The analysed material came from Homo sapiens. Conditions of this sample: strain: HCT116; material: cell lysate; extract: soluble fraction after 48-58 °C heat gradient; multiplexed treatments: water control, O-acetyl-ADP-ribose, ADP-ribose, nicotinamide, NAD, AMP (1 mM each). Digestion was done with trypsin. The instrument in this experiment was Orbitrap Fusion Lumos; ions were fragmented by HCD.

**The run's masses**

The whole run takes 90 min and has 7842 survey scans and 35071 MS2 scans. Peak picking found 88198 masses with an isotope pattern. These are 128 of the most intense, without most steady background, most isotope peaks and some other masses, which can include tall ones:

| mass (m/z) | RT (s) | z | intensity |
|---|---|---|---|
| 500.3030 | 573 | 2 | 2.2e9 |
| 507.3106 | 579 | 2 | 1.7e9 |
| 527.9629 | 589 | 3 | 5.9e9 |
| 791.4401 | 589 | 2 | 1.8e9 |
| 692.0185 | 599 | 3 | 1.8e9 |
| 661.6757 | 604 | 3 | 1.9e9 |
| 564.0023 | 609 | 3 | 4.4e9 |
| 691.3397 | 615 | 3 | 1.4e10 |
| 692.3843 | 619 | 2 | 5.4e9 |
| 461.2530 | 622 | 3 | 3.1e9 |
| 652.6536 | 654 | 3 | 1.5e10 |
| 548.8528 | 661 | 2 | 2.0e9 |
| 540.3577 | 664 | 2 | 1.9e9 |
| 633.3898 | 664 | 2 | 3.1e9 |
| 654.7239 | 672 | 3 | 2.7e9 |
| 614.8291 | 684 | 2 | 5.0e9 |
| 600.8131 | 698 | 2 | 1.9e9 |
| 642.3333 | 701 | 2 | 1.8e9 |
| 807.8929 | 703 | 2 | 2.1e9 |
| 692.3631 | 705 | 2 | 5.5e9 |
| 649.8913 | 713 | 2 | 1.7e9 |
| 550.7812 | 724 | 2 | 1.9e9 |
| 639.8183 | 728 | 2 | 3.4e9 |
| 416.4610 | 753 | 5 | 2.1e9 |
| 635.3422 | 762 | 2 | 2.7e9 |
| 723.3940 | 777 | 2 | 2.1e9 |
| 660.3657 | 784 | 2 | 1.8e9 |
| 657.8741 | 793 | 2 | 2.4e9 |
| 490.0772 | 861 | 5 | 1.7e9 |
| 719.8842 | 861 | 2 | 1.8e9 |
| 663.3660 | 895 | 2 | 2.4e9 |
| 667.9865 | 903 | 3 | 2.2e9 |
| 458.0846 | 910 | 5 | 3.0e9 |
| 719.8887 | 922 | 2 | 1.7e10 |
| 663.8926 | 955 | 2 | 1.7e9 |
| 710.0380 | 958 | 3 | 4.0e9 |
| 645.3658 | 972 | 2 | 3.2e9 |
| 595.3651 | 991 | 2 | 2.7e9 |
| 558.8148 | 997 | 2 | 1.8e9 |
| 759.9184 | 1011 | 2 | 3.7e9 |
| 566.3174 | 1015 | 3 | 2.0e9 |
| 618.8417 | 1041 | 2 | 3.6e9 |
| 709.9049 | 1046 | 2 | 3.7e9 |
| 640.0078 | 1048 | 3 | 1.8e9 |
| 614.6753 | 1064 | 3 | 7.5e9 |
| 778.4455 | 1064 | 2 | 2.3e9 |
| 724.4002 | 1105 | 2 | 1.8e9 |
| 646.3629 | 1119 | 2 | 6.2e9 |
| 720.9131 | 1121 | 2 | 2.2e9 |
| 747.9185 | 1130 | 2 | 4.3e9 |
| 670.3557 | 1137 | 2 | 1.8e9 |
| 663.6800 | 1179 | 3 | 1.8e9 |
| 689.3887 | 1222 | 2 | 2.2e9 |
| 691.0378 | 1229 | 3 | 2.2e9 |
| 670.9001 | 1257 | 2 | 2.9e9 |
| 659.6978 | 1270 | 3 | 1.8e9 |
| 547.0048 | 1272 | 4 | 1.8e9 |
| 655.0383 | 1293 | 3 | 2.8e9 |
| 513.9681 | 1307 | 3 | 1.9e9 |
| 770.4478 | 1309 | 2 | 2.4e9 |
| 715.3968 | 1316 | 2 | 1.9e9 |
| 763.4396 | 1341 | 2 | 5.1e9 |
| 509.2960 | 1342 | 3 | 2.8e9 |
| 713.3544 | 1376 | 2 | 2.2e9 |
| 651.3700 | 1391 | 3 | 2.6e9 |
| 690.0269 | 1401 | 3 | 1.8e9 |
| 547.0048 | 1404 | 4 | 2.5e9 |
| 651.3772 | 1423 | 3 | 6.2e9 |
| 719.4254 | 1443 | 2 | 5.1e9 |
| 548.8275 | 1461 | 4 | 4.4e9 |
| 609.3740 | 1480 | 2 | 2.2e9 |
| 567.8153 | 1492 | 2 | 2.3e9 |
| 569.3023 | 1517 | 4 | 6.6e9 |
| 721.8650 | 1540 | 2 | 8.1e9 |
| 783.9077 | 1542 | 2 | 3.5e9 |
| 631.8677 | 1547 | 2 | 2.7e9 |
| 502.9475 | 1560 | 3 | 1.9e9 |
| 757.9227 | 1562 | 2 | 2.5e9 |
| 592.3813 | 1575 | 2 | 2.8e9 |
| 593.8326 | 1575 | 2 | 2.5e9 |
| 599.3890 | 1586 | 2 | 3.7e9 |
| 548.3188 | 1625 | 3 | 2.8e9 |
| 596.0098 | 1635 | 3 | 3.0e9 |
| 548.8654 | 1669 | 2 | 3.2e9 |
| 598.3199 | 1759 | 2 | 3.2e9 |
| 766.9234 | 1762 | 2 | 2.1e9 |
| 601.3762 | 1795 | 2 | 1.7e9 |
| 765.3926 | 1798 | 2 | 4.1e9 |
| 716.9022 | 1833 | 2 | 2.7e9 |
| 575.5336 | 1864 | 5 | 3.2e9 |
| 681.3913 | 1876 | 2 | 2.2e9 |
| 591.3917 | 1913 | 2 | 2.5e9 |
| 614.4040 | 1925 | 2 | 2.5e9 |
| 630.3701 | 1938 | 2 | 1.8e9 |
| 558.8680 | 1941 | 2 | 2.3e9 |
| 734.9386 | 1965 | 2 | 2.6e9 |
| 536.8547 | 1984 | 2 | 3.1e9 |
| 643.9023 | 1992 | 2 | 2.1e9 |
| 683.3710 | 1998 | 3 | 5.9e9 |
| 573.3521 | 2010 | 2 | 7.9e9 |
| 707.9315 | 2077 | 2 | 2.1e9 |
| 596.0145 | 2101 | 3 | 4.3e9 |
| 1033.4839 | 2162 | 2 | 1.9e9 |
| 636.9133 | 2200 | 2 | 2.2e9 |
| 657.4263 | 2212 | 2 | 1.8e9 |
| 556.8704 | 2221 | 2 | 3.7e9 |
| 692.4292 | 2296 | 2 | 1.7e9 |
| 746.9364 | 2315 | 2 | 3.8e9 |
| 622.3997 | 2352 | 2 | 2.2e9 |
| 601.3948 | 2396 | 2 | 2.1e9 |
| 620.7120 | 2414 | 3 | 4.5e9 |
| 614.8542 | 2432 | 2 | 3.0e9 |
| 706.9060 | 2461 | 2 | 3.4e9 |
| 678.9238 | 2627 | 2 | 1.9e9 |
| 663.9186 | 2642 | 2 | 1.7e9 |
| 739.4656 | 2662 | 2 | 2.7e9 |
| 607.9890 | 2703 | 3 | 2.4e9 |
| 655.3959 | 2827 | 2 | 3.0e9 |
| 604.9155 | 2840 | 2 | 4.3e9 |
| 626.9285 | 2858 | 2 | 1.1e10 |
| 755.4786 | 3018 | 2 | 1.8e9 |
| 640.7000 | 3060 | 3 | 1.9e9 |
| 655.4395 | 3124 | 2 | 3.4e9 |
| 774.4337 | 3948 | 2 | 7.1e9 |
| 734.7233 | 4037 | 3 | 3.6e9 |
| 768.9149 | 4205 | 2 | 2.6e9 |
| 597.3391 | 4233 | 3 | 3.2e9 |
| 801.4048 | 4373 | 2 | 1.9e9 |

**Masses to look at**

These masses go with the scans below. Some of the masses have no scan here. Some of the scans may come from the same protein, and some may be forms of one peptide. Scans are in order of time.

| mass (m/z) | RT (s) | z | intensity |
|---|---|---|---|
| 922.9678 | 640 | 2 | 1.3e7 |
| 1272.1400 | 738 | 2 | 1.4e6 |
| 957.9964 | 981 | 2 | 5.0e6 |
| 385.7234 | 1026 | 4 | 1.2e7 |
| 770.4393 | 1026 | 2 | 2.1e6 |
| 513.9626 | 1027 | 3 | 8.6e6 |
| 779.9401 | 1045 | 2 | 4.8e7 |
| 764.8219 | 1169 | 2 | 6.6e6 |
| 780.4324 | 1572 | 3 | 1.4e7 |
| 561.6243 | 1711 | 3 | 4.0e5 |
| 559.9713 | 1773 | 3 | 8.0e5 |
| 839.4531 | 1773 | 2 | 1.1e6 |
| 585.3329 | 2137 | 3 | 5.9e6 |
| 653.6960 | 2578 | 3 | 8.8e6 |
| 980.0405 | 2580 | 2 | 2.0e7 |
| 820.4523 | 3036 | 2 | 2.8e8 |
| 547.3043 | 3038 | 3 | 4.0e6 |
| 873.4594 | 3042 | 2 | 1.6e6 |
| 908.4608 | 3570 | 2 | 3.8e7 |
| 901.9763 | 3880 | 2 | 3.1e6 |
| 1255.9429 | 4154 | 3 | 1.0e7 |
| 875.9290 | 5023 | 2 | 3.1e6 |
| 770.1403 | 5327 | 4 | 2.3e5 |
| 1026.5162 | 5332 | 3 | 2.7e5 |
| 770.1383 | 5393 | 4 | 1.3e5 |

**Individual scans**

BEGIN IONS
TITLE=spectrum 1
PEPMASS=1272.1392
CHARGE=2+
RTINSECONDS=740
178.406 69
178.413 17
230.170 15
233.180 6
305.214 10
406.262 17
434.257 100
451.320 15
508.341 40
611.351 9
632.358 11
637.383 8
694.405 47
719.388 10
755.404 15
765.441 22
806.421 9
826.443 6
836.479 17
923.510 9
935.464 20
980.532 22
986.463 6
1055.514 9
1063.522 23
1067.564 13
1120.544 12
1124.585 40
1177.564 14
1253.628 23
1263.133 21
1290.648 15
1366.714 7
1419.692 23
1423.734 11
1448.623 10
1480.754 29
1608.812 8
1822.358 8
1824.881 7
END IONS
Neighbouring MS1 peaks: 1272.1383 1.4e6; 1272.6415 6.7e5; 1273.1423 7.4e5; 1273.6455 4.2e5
What it could be:
1. [TMTpro]-EPTSSEQGGLEGSGSAAGEGK[TMTpro] - 0.99
Ion assignments: tag ion = 305.214, a1+ = 406.262, b1+ = 434.257, y1+ = 451.320, y2+ = 508.341, b3+ = 632.358, y3+ = 637.383, y4+ = 694.405, b4+ = 719.388, y5+ = 765.441, b5+ = 806.421, y6+ = 836.479, y7+ = 923.510, b6+ = 935.464, y8+ = 980.532, y20++ = 1055.514, b7+ = 1063.522, y9+ = 1067.564, b8+ = 1120.544, y10+ = 1124.585, b9+ = 1177.564, y11+ = 1253.628, parent-H2O++ = 1263.133, b10+ = 1290.648, y12+ = 1366.714, b11+ = 1419.692, y13+ = 1423.734, y14+ = 1480.754, y15+ = 1608.812, y17+ = 1824.881

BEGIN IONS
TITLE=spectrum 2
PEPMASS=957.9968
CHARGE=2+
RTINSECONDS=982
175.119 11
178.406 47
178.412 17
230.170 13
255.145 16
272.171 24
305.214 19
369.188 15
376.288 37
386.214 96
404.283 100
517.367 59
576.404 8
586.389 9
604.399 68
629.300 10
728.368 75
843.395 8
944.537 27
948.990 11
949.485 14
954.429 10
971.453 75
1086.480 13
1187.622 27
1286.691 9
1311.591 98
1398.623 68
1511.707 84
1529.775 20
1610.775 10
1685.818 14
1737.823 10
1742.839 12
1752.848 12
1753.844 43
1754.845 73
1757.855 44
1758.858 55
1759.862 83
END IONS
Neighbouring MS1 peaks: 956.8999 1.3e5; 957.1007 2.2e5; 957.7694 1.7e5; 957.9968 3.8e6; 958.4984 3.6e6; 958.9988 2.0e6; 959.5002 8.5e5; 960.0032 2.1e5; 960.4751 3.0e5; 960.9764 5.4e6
What it could be:
1. [TMTpro]-VLSPQDQDVQDNPR - 0.99
Ion assignments: y1+ = 175.119, y2-NH3+ = 255.145, y2+ = 272.171, tag ion = 305.214, y3-NH3+ = 369.188, a1+ = 376.288, y3+ = 386.214, b1+ = 404.283, b2+ = 517.367, a3+ = 576.404, b3-H2O+ = 586.389, b3+ = 604.399, y5+ = 629.300, y6+ = 728.368, y7+ = 843.395, b6+ = 944.537, parent-H2O++ = 948.990, parent-NH3++ = 949.485, y8-NH3+ = 954.429, y8+ = 971.453, y9+ = 1086.480, b8+ = 1187.622, b9+ = 1286.691, y11+ = 1311.591, y12+ = 1398.623, y13+ = 1511.707, b11+ = 1529.775

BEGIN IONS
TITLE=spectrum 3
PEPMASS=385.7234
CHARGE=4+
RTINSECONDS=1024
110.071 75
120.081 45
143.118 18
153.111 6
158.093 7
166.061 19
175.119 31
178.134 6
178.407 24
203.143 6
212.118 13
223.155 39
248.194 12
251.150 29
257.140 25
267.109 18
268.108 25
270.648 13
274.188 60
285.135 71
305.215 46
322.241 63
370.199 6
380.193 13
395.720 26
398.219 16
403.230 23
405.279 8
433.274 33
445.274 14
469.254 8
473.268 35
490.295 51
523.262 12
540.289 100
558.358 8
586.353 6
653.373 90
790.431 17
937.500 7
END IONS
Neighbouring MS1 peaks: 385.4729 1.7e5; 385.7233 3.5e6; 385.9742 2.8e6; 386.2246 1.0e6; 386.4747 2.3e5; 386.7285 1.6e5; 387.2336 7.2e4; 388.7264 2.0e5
What it could be:
1. [TMTpro]-QGIFHIHEVR - 0.99
Ion assignments: imm(H) = 110.071, imm(F) = 120.081, y1-NH3+ = 158.093, y1+ = 175.119, int. HI-CO = 223.155, int. HI = 251.150, int. FH-CO = 257.140, int. HE = 267.109, y4++ = 270.648, y2+ = 274.188, int. FH = 285.135, tag ion = 305.215, int. IHE = 380.193, y6++ = 395.720, int. IFH = 398.219, y3+ = 403.230, a1+ = 405.279, b1+ = 433.274, y7++ = 469.254, b2-NH3+ = 473.268, b2+ = 490.295, y4-NH3+ = 523.262, y4+ = 540.289, b3-NH3+ = 586.353, y5+ = 653.373, y6+ = 790.431, y7+ = 937.500

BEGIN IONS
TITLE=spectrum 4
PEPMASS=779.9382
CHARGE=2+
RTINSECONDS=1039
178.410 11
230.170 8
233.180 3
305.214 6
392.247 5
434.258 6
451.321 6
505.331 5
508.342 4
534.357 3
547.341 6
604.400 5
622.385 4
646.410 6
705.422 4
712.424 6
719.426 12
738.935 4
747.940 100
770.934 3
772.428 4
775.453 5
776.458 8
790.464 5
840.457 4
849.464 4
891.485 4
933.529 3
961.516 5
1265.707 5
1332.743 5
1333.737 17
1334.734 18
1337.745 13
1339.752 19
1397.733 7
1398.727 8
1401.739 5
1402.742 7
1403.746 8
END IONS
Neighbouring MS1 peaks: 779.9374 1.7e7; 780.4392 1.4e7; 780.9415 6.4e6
What it could be:
1. [TMTpro]-ELVEGEM[Oxidation]K[TMTpro] - 0.90
Ion assignments: tag ion = 305.214, b1+ = 434.258, y1+ = 451.321, y2-CH4SO+ = 534.357, b2+ = 547.341, b3+ = 646.410, parent-CH4SO++ = 747.940, parent-H2O++ = 770.934, b4+ = 775.453, y5-CH4SO+ = 849.464, a6+ = 933.529, b6+ = 961.516

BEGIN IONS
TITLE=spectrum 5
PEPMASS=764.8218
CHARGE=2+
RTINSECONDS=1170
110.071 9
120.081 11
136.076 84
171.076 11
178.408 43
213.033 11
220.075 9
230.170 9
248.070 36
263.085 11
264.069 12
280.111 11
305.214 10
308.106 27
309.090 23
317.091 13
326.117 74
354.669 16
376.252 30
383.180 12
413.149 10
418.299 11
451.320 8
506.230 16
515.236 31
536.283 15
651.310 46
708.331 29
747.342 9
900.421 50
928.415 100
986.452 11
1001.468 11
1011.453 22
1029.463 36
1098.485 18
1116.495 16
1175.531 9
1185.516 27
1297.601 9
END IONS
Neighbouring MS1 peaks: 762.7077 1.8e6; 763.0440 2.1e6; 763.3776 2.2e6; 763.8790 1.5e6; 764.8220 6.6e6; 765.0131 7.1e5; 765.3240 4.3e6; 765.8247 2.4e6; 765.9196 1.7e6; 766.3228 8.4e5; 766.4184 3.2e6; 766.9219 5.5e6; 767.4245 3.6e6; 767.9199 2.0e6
What it could be:
1. [TMTpro]-AC[Carbamidomethyl]DGGYTSSC[Carbamidomethyl]F - 0.99
Ion assignments: imm(F) = 120.081, imm(Y) = 136.076, int. SC[Carbamidomethyl]-CO = 220.075, int. SC[Carbamidomethyl] = 248.070, tag ion = 305.214, y2-H2O+ = 308.106, y2+ = 326.117, b1+ = 376.252, y3+ = 413.149, b2+ = 536.283, b3+ = 651.310, b4+ = 708.331, b5-H2O+ = 747.342, a6+ = 900.421, b6+ = 928.415, a7+ = 1001.468, b7-H2O+ = 1011.453, b7+ = 1029.463, b8-H2O+ = 1098.485, b8+ = 1116.495, b9-H2O+ = 1185.516

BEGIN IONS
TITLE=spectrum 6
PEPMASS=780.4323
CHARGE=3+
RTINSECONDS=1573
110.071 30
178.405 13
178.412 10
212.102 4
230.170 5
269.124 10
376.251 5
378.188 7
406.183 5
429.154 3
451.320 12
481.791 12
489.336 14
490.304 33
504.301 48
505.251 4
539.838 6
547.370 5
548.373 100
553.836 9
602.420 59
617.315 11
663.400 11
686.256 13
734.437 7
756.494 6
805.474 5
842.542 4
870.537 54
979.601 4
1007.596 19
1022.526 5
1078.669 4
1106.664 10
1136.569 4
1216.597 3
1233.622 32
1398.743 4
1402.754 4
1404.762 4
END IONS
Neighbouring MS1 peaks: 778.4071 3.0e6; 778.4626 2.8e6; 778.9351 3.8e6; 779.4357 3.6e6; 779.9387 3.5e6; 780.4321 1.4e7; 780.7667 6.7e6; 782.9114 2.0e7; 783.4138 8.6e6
What it could be:
1. [TMTpro]-ALLPGNHVPNGC[Carbamidomethyl]AADPK[TMTpro] - 0.99
Ion assignments: imm(H) = 110.071, int. PN = 212.102, int. PGN = 269.124, b1+ = 376.251, int. PGNH = 406.183, int. PNGC[Carbamidomethyl] = 429.154, y1+ = 451.320, b2+ = 489.336, b7++ = 504.301, int. PGNHV = 505.251, y2+ = 548.373, b8++ = 553.836, b3+ = 602.420, y9++ = 617.315, y3+ = 663.400, y4+ = 734.437, b5+ = 756.494, y5+ = 805.474, a6+ = 842.542, b6+ = 870.537, a7+ = 979.601, b7+ = 1007.596, y7+ = 1022.526, a8+ = 1078.669, b8+ = 1106.664, y8+ = 1136.569, y9-NH3+ = 1216.597, y9+ = 1233.622

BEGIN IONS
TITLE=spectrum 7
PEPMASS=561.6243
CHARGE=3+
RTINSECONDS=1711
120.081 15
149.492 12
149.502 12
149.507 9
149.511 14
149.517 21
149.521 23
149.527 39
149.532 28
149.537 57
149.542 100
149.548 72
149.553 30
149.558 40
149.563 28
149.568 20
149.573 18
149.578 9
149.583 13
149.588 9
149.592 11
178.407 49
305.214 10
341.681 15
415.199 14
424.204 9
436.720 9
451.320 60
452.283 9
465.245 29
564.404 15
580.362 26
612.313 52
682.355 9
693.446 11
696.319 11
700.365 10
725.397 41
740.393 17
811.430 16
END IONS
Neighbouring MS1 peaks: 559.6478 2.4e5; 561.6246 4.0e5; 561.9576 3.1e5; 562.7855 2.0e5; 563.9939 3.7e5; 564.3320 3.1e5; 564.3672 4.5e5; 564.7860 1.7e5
What it could be:
1. [TMTpro]-C[Carbamidomethyl]FLM[Oxidation]AC[Carbamidomethyl]EK[TMTpro] - 0.99
Ion assignments: imm(F) = 120.081, tag ion = 305.214, y1+ = 451.320, b1+ = 465.245, y2+ = 580.362, b2+ = 612.313, b3+ = 725.397, y3+ = 740.393, y4+ = 811.430

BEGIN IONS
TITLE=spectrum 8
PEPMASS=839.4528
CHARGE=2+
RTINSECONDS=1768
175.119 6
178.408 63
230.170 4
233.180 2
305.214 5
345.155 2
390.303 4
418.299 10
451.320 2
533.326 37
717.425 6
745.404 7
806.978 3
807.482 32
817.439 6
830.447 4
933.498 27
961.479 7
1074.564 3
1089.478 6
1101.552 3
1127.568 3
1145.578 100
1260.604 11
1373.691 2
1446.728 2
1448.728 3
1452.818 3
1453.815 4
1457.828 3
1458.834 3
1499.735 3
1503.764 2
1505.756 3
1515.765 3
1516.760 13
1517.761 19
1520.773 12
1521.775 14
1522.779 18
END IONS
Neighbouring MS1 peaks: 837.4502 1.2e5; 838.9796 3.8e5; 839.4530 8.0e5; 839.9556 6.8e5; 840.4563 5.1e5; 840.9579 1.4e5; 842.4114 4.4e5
What it could be:
1. [TMTpro]-LDPDSEIATTGVR - 0.99
Ion assignments: y1+ = 175.119, tag ion = 305.214, a1+ = 390.303, b1+ = 418.299, b2+ = 533.326, y7+ = 717.425, b4+ = 745.404, parent-H2O++ = 830.447, y9+ = 933.498, b6+ = 961.479, b7+ = 1074.564, y11+ = 1145.578, y12+ = 1260.604

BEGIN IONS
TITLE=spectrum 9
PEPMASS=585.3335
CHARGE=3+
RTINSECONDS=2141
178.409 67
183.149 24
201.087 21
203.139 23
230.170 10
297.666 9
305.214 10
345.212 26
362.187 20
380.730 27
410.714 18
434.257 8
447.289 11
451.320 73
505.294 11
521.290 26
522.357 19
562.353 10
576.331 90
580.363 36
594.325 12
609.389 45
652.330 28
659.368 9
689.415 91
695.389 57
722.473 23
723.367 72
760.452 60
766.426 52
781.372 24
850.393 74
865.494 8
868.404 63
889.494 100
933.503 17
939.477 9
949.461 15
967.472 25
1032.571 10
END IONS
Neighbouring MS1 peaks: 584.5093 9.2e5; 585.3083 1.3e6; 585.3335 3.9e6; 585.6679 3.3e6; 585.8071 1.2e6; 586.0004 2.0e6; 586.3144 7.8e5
What it could be:
1. [TMTpro]-EAALAEVADEK[TMTpro] - 0.99
Ion assignments: int. AE = 201.087, tag ion = 305.214, b1+ = 434.257, y1+ = 451.320, b2+ = 505.294, y2-H2O+ = 562.353, b3+ = 576.331, y2+ = 580.363, b4+ = 689.415, y3+ = 695.389, b5+ = 760.452, y4+ = 766.426, y5+ = 865.494, b6+ = 889.494

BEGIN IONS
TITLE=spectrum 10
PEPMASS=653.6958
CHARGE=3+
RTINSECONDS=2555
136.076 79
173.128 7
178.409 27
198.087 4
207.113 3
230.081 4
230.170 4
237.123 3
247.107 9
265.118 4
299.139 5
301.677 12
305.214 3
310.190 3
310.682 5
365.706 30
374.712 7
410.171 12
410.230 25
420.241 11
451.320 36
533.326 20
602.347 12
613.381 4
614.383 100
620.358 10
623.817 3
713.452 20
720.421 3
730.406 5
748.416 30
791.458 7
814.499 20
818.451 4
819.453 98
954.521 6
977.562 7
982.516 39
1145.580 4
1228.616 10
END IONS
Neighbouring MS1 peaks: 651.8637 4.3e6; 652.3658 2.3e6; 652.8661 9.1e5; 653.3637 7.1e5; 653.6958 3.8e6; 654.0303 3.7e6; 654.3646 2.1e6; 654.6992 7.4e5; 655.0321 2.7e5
What it could be:
1. [TMTpro]-DISQAYYTVYK[TMTpro] - 0.99
Ion assignments: imm(Y) = 136.076, int. YT-CO = 237.123, int. YT-H2O = 247.107, int. YT = 265.118, tag ion = 305.214, b1+ = 420.241, y1+ = 451.320, b2+ = 533.326, b3-H2O+ = 602.347, y2+ = 614.383, b3+ = 620.358, y3+ = 713.452, a4+ = 720.421, b4-H2O+ = 730.406, b4+ = 748.416, a5+ = 791.458, y4+ = 814.499, b5+ = 819.453, a6+ = 954.521, y5+ = 977.562, b6+ = 982.516, b7+ = 1145.580, b8-H2O+ = 1228.616

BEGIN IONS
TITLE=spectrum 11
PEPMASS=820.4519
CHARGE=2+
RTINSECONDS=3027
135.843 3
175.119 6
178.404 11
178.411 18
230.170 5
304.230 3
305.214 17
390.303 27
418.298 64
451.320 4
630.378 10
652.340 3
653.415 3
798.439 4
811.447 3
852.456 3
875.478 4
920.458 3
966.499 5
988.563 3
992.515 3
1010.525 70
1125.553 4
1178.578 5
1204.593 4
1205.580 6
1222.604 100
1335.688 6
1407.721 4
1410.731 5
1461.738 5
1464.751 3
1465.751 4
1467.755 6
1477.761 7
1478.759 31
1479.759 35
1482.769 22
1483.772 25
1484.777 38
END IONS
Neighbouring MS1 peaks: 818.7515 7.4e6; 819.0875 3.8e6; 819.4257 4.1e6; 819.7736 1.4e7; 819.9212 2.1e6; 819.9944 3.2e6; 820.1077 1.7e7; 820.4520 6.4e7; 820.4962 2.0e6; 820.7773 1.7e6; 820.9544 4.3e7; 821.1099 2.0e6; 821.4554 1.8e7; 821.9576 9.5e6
What it could be:
1. [TMTpro]-LPDGTSLTQTFR - 0.99
Ion assignments: y1+ = 175.119, tag ion = 305.214, a1+ = 390.303, b1+ = 418.298, b3+ = 630.378, y5+ = 652.340, parent-H2O++ = 811.447, y7+ = 852.456, b6+ = 875.478, b7+ = 988.563, y9-H2O+ = 992.515, y9+ = 1010.525, y10+ = 1125.553, y11-H2O+ = 1204.593, y11-NH3+ = 1205.580, y11+ = 1222.604

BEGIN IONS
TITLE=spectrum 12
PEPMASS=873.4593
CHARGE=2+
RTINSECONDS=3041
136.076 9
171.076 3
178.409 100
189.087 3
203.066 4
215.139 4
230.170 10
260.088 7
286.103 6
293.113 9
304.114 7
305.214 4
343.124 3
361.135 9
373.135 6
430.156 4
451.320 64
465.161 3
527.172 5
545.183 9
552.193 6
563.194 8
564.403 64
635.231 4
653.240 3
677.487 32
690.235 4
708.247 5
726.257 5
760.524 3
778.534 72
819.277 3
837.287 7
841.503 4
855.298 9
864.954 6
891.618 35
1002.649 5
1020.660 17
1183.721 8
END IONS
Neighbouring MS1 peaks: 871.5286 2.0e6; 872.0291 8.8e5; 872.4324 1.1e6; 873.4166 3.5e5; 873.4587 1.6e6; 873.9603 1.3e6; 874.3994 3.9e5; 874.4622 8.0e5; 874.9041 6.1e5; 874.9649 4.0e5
What it could be:
1. SDTSGDYEITLLK[TMTpro] - 0.99
Ion assignments: imm(Y) = 136.076, int. TS-H2O = 171.076, int. TS = 189.087, b2+ = 203.066, int. IT = 215.139, int. SGD = 260.088, b3-H2O+ = 286.103, int. YE = 293.113, b3+ = 304.114, tag ion = 305.214, int. DTSG = 361.135, b4-H2O+ = 373.135, b5-H2O+ = 430.156, y1+ = 451.320, int. GDYE = 465.161, b6-H2O+ = 545.183, b6+ = 563.194, y2+ = 564.403, y3+ = 677.487, b7-H2O+ = 708.247, b7+ = 726.257, y4-H2O+ = 760.524, y4+ = 778.534, b8-H2O+ = 837.287, b8+ = 855.298, y5+ = 891.618, y6-H2O+ = 1002.649, y6+ = 1020.660, y7+ = 1183.721

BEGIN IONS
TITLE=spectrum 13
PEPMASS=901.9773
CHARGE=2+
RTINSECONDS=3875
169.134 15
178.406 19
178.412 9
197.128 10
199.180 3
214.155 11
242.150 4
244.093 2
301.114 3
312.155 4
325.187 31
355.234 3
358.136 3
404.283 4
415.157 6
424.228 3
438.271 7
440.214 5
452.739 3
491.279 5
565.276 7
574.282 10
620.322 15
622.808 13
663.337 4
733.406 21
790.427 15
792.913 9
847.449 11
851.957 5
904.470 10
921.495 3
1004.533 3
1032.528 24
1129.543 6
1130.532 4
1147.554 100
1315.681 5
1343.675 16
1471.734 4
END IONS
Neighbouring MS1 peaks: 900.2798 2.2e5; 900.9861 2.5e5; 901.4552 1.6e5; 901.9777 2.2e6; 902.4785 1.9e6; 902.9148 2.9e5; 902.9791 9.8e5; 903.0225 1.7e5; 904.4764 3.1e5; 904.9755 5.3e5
What it could be:
1. [TMTpro]-GEELGGGQDPVQLLS - 0.99
Ion assignments: int. PV-CO = 169.134, int. PV = 197.128, int. QL-CO = 214.155, int. QL = 242.150, int. QD = 244.093, int. GQD = 301.114, int. DPV = 312.155, int. PVQ = 325.187, int. QLL = 355.234, int. GGQD = 358.136, int. PVQL = 438.271, int. QDPV = 440.214, b2+ = 491.279, b3+ = 620.322, b4+ = 733.406, b5+ = 790.427, b6+ = 847.449, b7+ = 904.470, a8+ = 1004.533, b8+ = 1032.528, b9-H2O+ = 1129.543, b9-NH3+ = 1130.532, b9+ = 1147.554, a11+ = 1315.681, b11+ = 1343.675, b12+ = 1471.734

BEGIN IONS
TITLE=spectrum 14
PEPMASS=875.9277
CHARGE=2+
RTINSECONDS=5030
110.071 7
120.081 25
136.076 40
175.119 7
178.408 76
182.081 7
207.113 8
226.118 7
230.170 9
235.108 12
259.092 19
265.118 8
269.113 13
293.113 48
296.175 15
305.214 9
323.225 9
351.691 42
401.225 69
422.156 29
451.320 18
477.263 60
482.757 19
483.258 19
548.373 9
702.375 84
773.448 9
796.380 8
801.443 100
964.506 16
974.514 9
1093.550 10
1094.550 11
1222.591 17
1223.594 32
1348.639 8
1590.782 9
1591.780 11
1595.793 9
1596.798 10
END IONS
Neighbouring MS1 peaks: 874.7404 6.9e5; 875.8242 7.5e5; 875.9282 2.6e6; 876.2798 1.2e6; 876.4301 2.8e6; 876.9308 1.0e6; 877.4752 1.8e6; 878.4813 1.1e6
What it could be:
1. [TMTpro]-GDPQVYEELFSY - 0.99
Ion assignments: imm(F) = 120.081, imm(Y) = 136.076, y1+ = 182.081, int. FS-CO = 207.113, int. PQ = 226.118, int. FS = 235.108, int. EE = 259.092, int. YE-CO = 265.118, y2+ = 269.113, int. YE = 293.113, tag ion = 305.214, int. YEE = 422.156, b2+ = 477.263, b4+ = 702.375, a5+ = 773.448, b5+ = 801.443, b6+ = 964.506, b7+ = 1093.550, b7+ isotope = 1094.550, b8+ = 1222.591

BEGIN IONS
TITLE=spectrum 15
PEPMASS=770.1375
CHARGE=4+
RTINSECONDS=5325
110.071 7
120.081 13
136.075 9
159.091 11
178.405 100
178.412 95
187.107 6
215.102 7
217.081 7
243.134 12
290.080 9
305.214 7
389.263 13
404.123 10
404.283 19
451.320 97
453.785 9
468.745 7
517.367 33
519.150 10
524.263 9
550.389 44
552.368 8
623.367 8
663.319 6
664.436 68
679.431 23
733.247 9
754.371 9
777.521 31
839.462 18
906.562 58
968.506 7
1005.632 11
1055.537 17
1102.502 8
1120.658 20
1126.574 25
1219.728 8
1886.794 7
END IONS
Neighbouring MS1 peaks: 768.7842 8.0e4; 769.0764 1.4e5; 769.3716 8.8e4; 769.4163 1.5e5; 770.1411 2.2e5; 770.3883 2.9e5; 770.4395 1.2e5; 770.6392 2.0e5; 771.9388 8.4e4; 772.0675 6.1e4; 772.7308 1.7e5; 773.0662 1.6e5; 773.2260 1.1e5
What it could be:
1. [TMTpro]-VIFLEVDVDDC[Carbamidomethyl]QDVASEC[Carbamidomethyl]EVK[TMTpro] - 0.99
Ion assignments: imm(F) = 120.081, int. VD-CO = 187.107, int. VD = 215.102, int. SE = 217.081, int. LE = 243.134, int. EC[Carbamidomethyl] = 290.080, tag ion = 305.214, int. DC[Carbamidomethyl]Q = 404.123, b1+ = 404.283, y1+ = 451.320, b2+ = 517.367, int. DDC[Carbamidomethyl]Q = 519.150, y2+ = 550.389, b3+ = 664.436, y3+ = 679.431, b4+ = 777.521, y4+ = 839.462, b5+ = 906.562, y5+ = 968.506, b6+ = 1005.632, y6+ = 1055.537, b7+ = 1120.658, y7+ = 1126.574, b8+ = 1219.728

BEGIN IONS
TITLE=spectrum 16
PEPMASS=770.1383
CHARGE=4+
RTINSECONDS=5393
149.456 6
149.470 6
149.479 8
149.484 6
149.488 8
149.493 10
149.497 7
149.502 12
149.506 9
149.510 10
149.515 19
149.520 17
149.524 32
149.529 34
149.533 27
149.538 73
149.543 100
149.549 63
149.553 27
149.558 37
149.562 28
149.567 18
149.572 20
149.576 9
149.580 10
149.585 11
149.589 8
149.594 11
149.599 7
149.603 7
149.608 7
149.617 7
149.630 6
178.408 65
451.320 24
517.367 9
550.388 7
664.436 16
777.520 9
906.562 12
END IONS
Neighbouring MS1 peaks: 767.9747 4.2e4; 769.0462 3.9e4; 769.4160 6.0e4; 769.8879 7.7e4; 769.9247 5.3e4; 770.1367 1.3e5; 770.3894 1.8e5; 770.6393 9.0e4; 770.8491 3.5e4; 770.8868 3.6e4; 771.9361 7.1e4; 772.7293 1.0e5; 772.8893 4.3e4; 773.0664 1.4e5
The same precursor as scan 15. The peaks in common include that scan's b2+, b3+, b4+, b5+, y1+ and y2+.
What it could be:
1. [TMTpro]-VIFLEVDVDDC[Carbamidomethyl]QDVASEC[Carbamidomethyl]EVK[TMTpro] - 0.90
Ion assignments: y1+ = 451.320, b2+ = 517.367, y2+ = 550.388, b3+ = 664.436, b4+ = 777.520, b5+ = 906.562

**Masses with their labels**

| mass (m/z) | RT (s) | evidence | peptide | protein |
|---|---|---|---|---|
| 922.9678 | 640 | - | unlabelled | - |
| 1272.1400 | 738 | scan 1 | [TMTpro]-EPTSSEQGGLEGSGSAAGEGK[TMTpro] | UBXN1 |
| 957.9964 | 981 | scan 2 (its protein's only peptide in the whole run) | [TMTpro]-VLSPQDQDVQDNPR | METTL15 (rests on one peptide) |
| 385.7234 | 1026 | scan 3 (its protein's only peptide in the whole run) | [TMTpro]-QGIFHIHEVR | ACOT9 (rests on one peptide) |
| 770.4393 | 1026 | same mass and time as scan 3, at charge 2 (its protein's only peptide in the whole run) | [TMTpro]-QGIFHIHEVR | ACOT9 (rests on one peptide) |
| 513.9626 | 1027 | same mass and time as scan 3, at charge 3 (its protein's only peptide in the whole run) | [TMTpro]-QGIFHIHEVR | ACOT9 (rests on one peptide) |
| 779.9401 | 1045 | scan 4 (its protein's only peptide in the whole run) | [TMTpro]-ELVEGEM[Oxidation]K[TMTpro] | SAFB (rests on one peptide) |
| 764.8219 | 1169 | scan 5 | [TMTpro]-AC[Carbamidomethyl]DGGYTSSC[Carbamidomethyl]F | COA7 |
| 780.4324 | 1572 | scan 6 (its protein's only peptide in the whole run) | [TMTpro]-ALLPGNHVPNGC[Carbamidomethyl]AADPK[TMTpro] | ESPN (rests on one peptide) |
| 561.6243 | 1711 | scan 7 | [TMTpro]-C[Carbamidomethyl]FLM[Oxidation]AC[Carbamidomethyl]EK[TMTpro] | COA7 |
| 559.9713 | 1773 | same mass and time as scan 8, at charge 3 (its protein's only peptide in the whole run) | [TMTpro]-LDPDSEIATTGVR | PIAS4 (rests on one peptide) |
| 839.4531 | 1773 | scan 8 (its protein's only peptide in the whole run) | [TMTpro]-LDPDSEIATTGVR | PIAS4 (rests on one peptide) |
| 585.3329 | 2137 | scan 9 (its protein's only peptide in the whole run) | [TMTpro]-EAALAEVADEK[TMTpro] | NCAPH (rests on one peptide) |
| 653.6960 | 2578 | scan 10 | [TMTpro]-DISQAYYTVYK[TMTpro] | ANXA3 |
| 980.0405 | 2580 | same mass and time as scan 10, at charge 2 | [TMTpro]-DISQAYYTVYK[TMTpro] | ANXA3 |
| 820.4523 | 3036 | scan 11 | [TMTpro]-LPDGTSLTQTFR | UBXN1 |
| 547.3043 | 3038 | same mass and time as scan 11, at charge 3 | [TMTpro]-LPDGTSLTQTFR | UBXN1 |
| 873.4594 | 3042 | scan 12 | SDTSGDYEITLLK[TMTpro] | ANXA3 |
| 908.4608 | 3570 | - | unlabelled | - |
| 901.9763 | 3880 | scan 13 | [TMTpro]-GEELGGGQDPVQLLS | UBXN1 |
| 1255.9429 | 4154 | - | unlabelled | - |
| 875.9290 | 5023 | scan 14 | [TMTpro]-GDPQVYEELFSY | EIF3L |
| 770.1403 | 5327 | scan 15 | [TMTpro]-VIFLEVDVDDC[Carbamidomethyl]QDVASEC[Carbamidomethyl]EVK[TMTpro] | TXN |
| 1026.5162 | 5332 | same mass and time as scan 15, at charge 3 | [TMTpro]-VIFLEVDVDDC[Carbamidomethyl]QDVASEC[Carbamidomethyl]EVK[TMTpro] | TXN |
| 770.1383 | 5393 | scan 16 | [TMTpro]-VIFLEVDVDDC[Carbamidomethyl]QDVASEC[Carbamidomethyl]EVK[TMTpro] | TXN |

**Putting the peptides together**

- Scans 1, 11 and 13: 3 peptides of UBX domain-containing protein 1 (UBXN1, Q04323). These scans cover residues 63-83, 220-231 and 248-262 of its 297 residues.
- Scans 5 and 7: 2 peptides of Cytochrome c oxidase assembly factor 7 (COA7, Q96BR5). These scans cover residues 95-102 and 141-151 of its 231 residues.
- Scans 10 and 12: 2 peptides of Annexin A3 (ANXA3, P12429). These scans cover residues 127-137 and 305-317 of its 323 residues.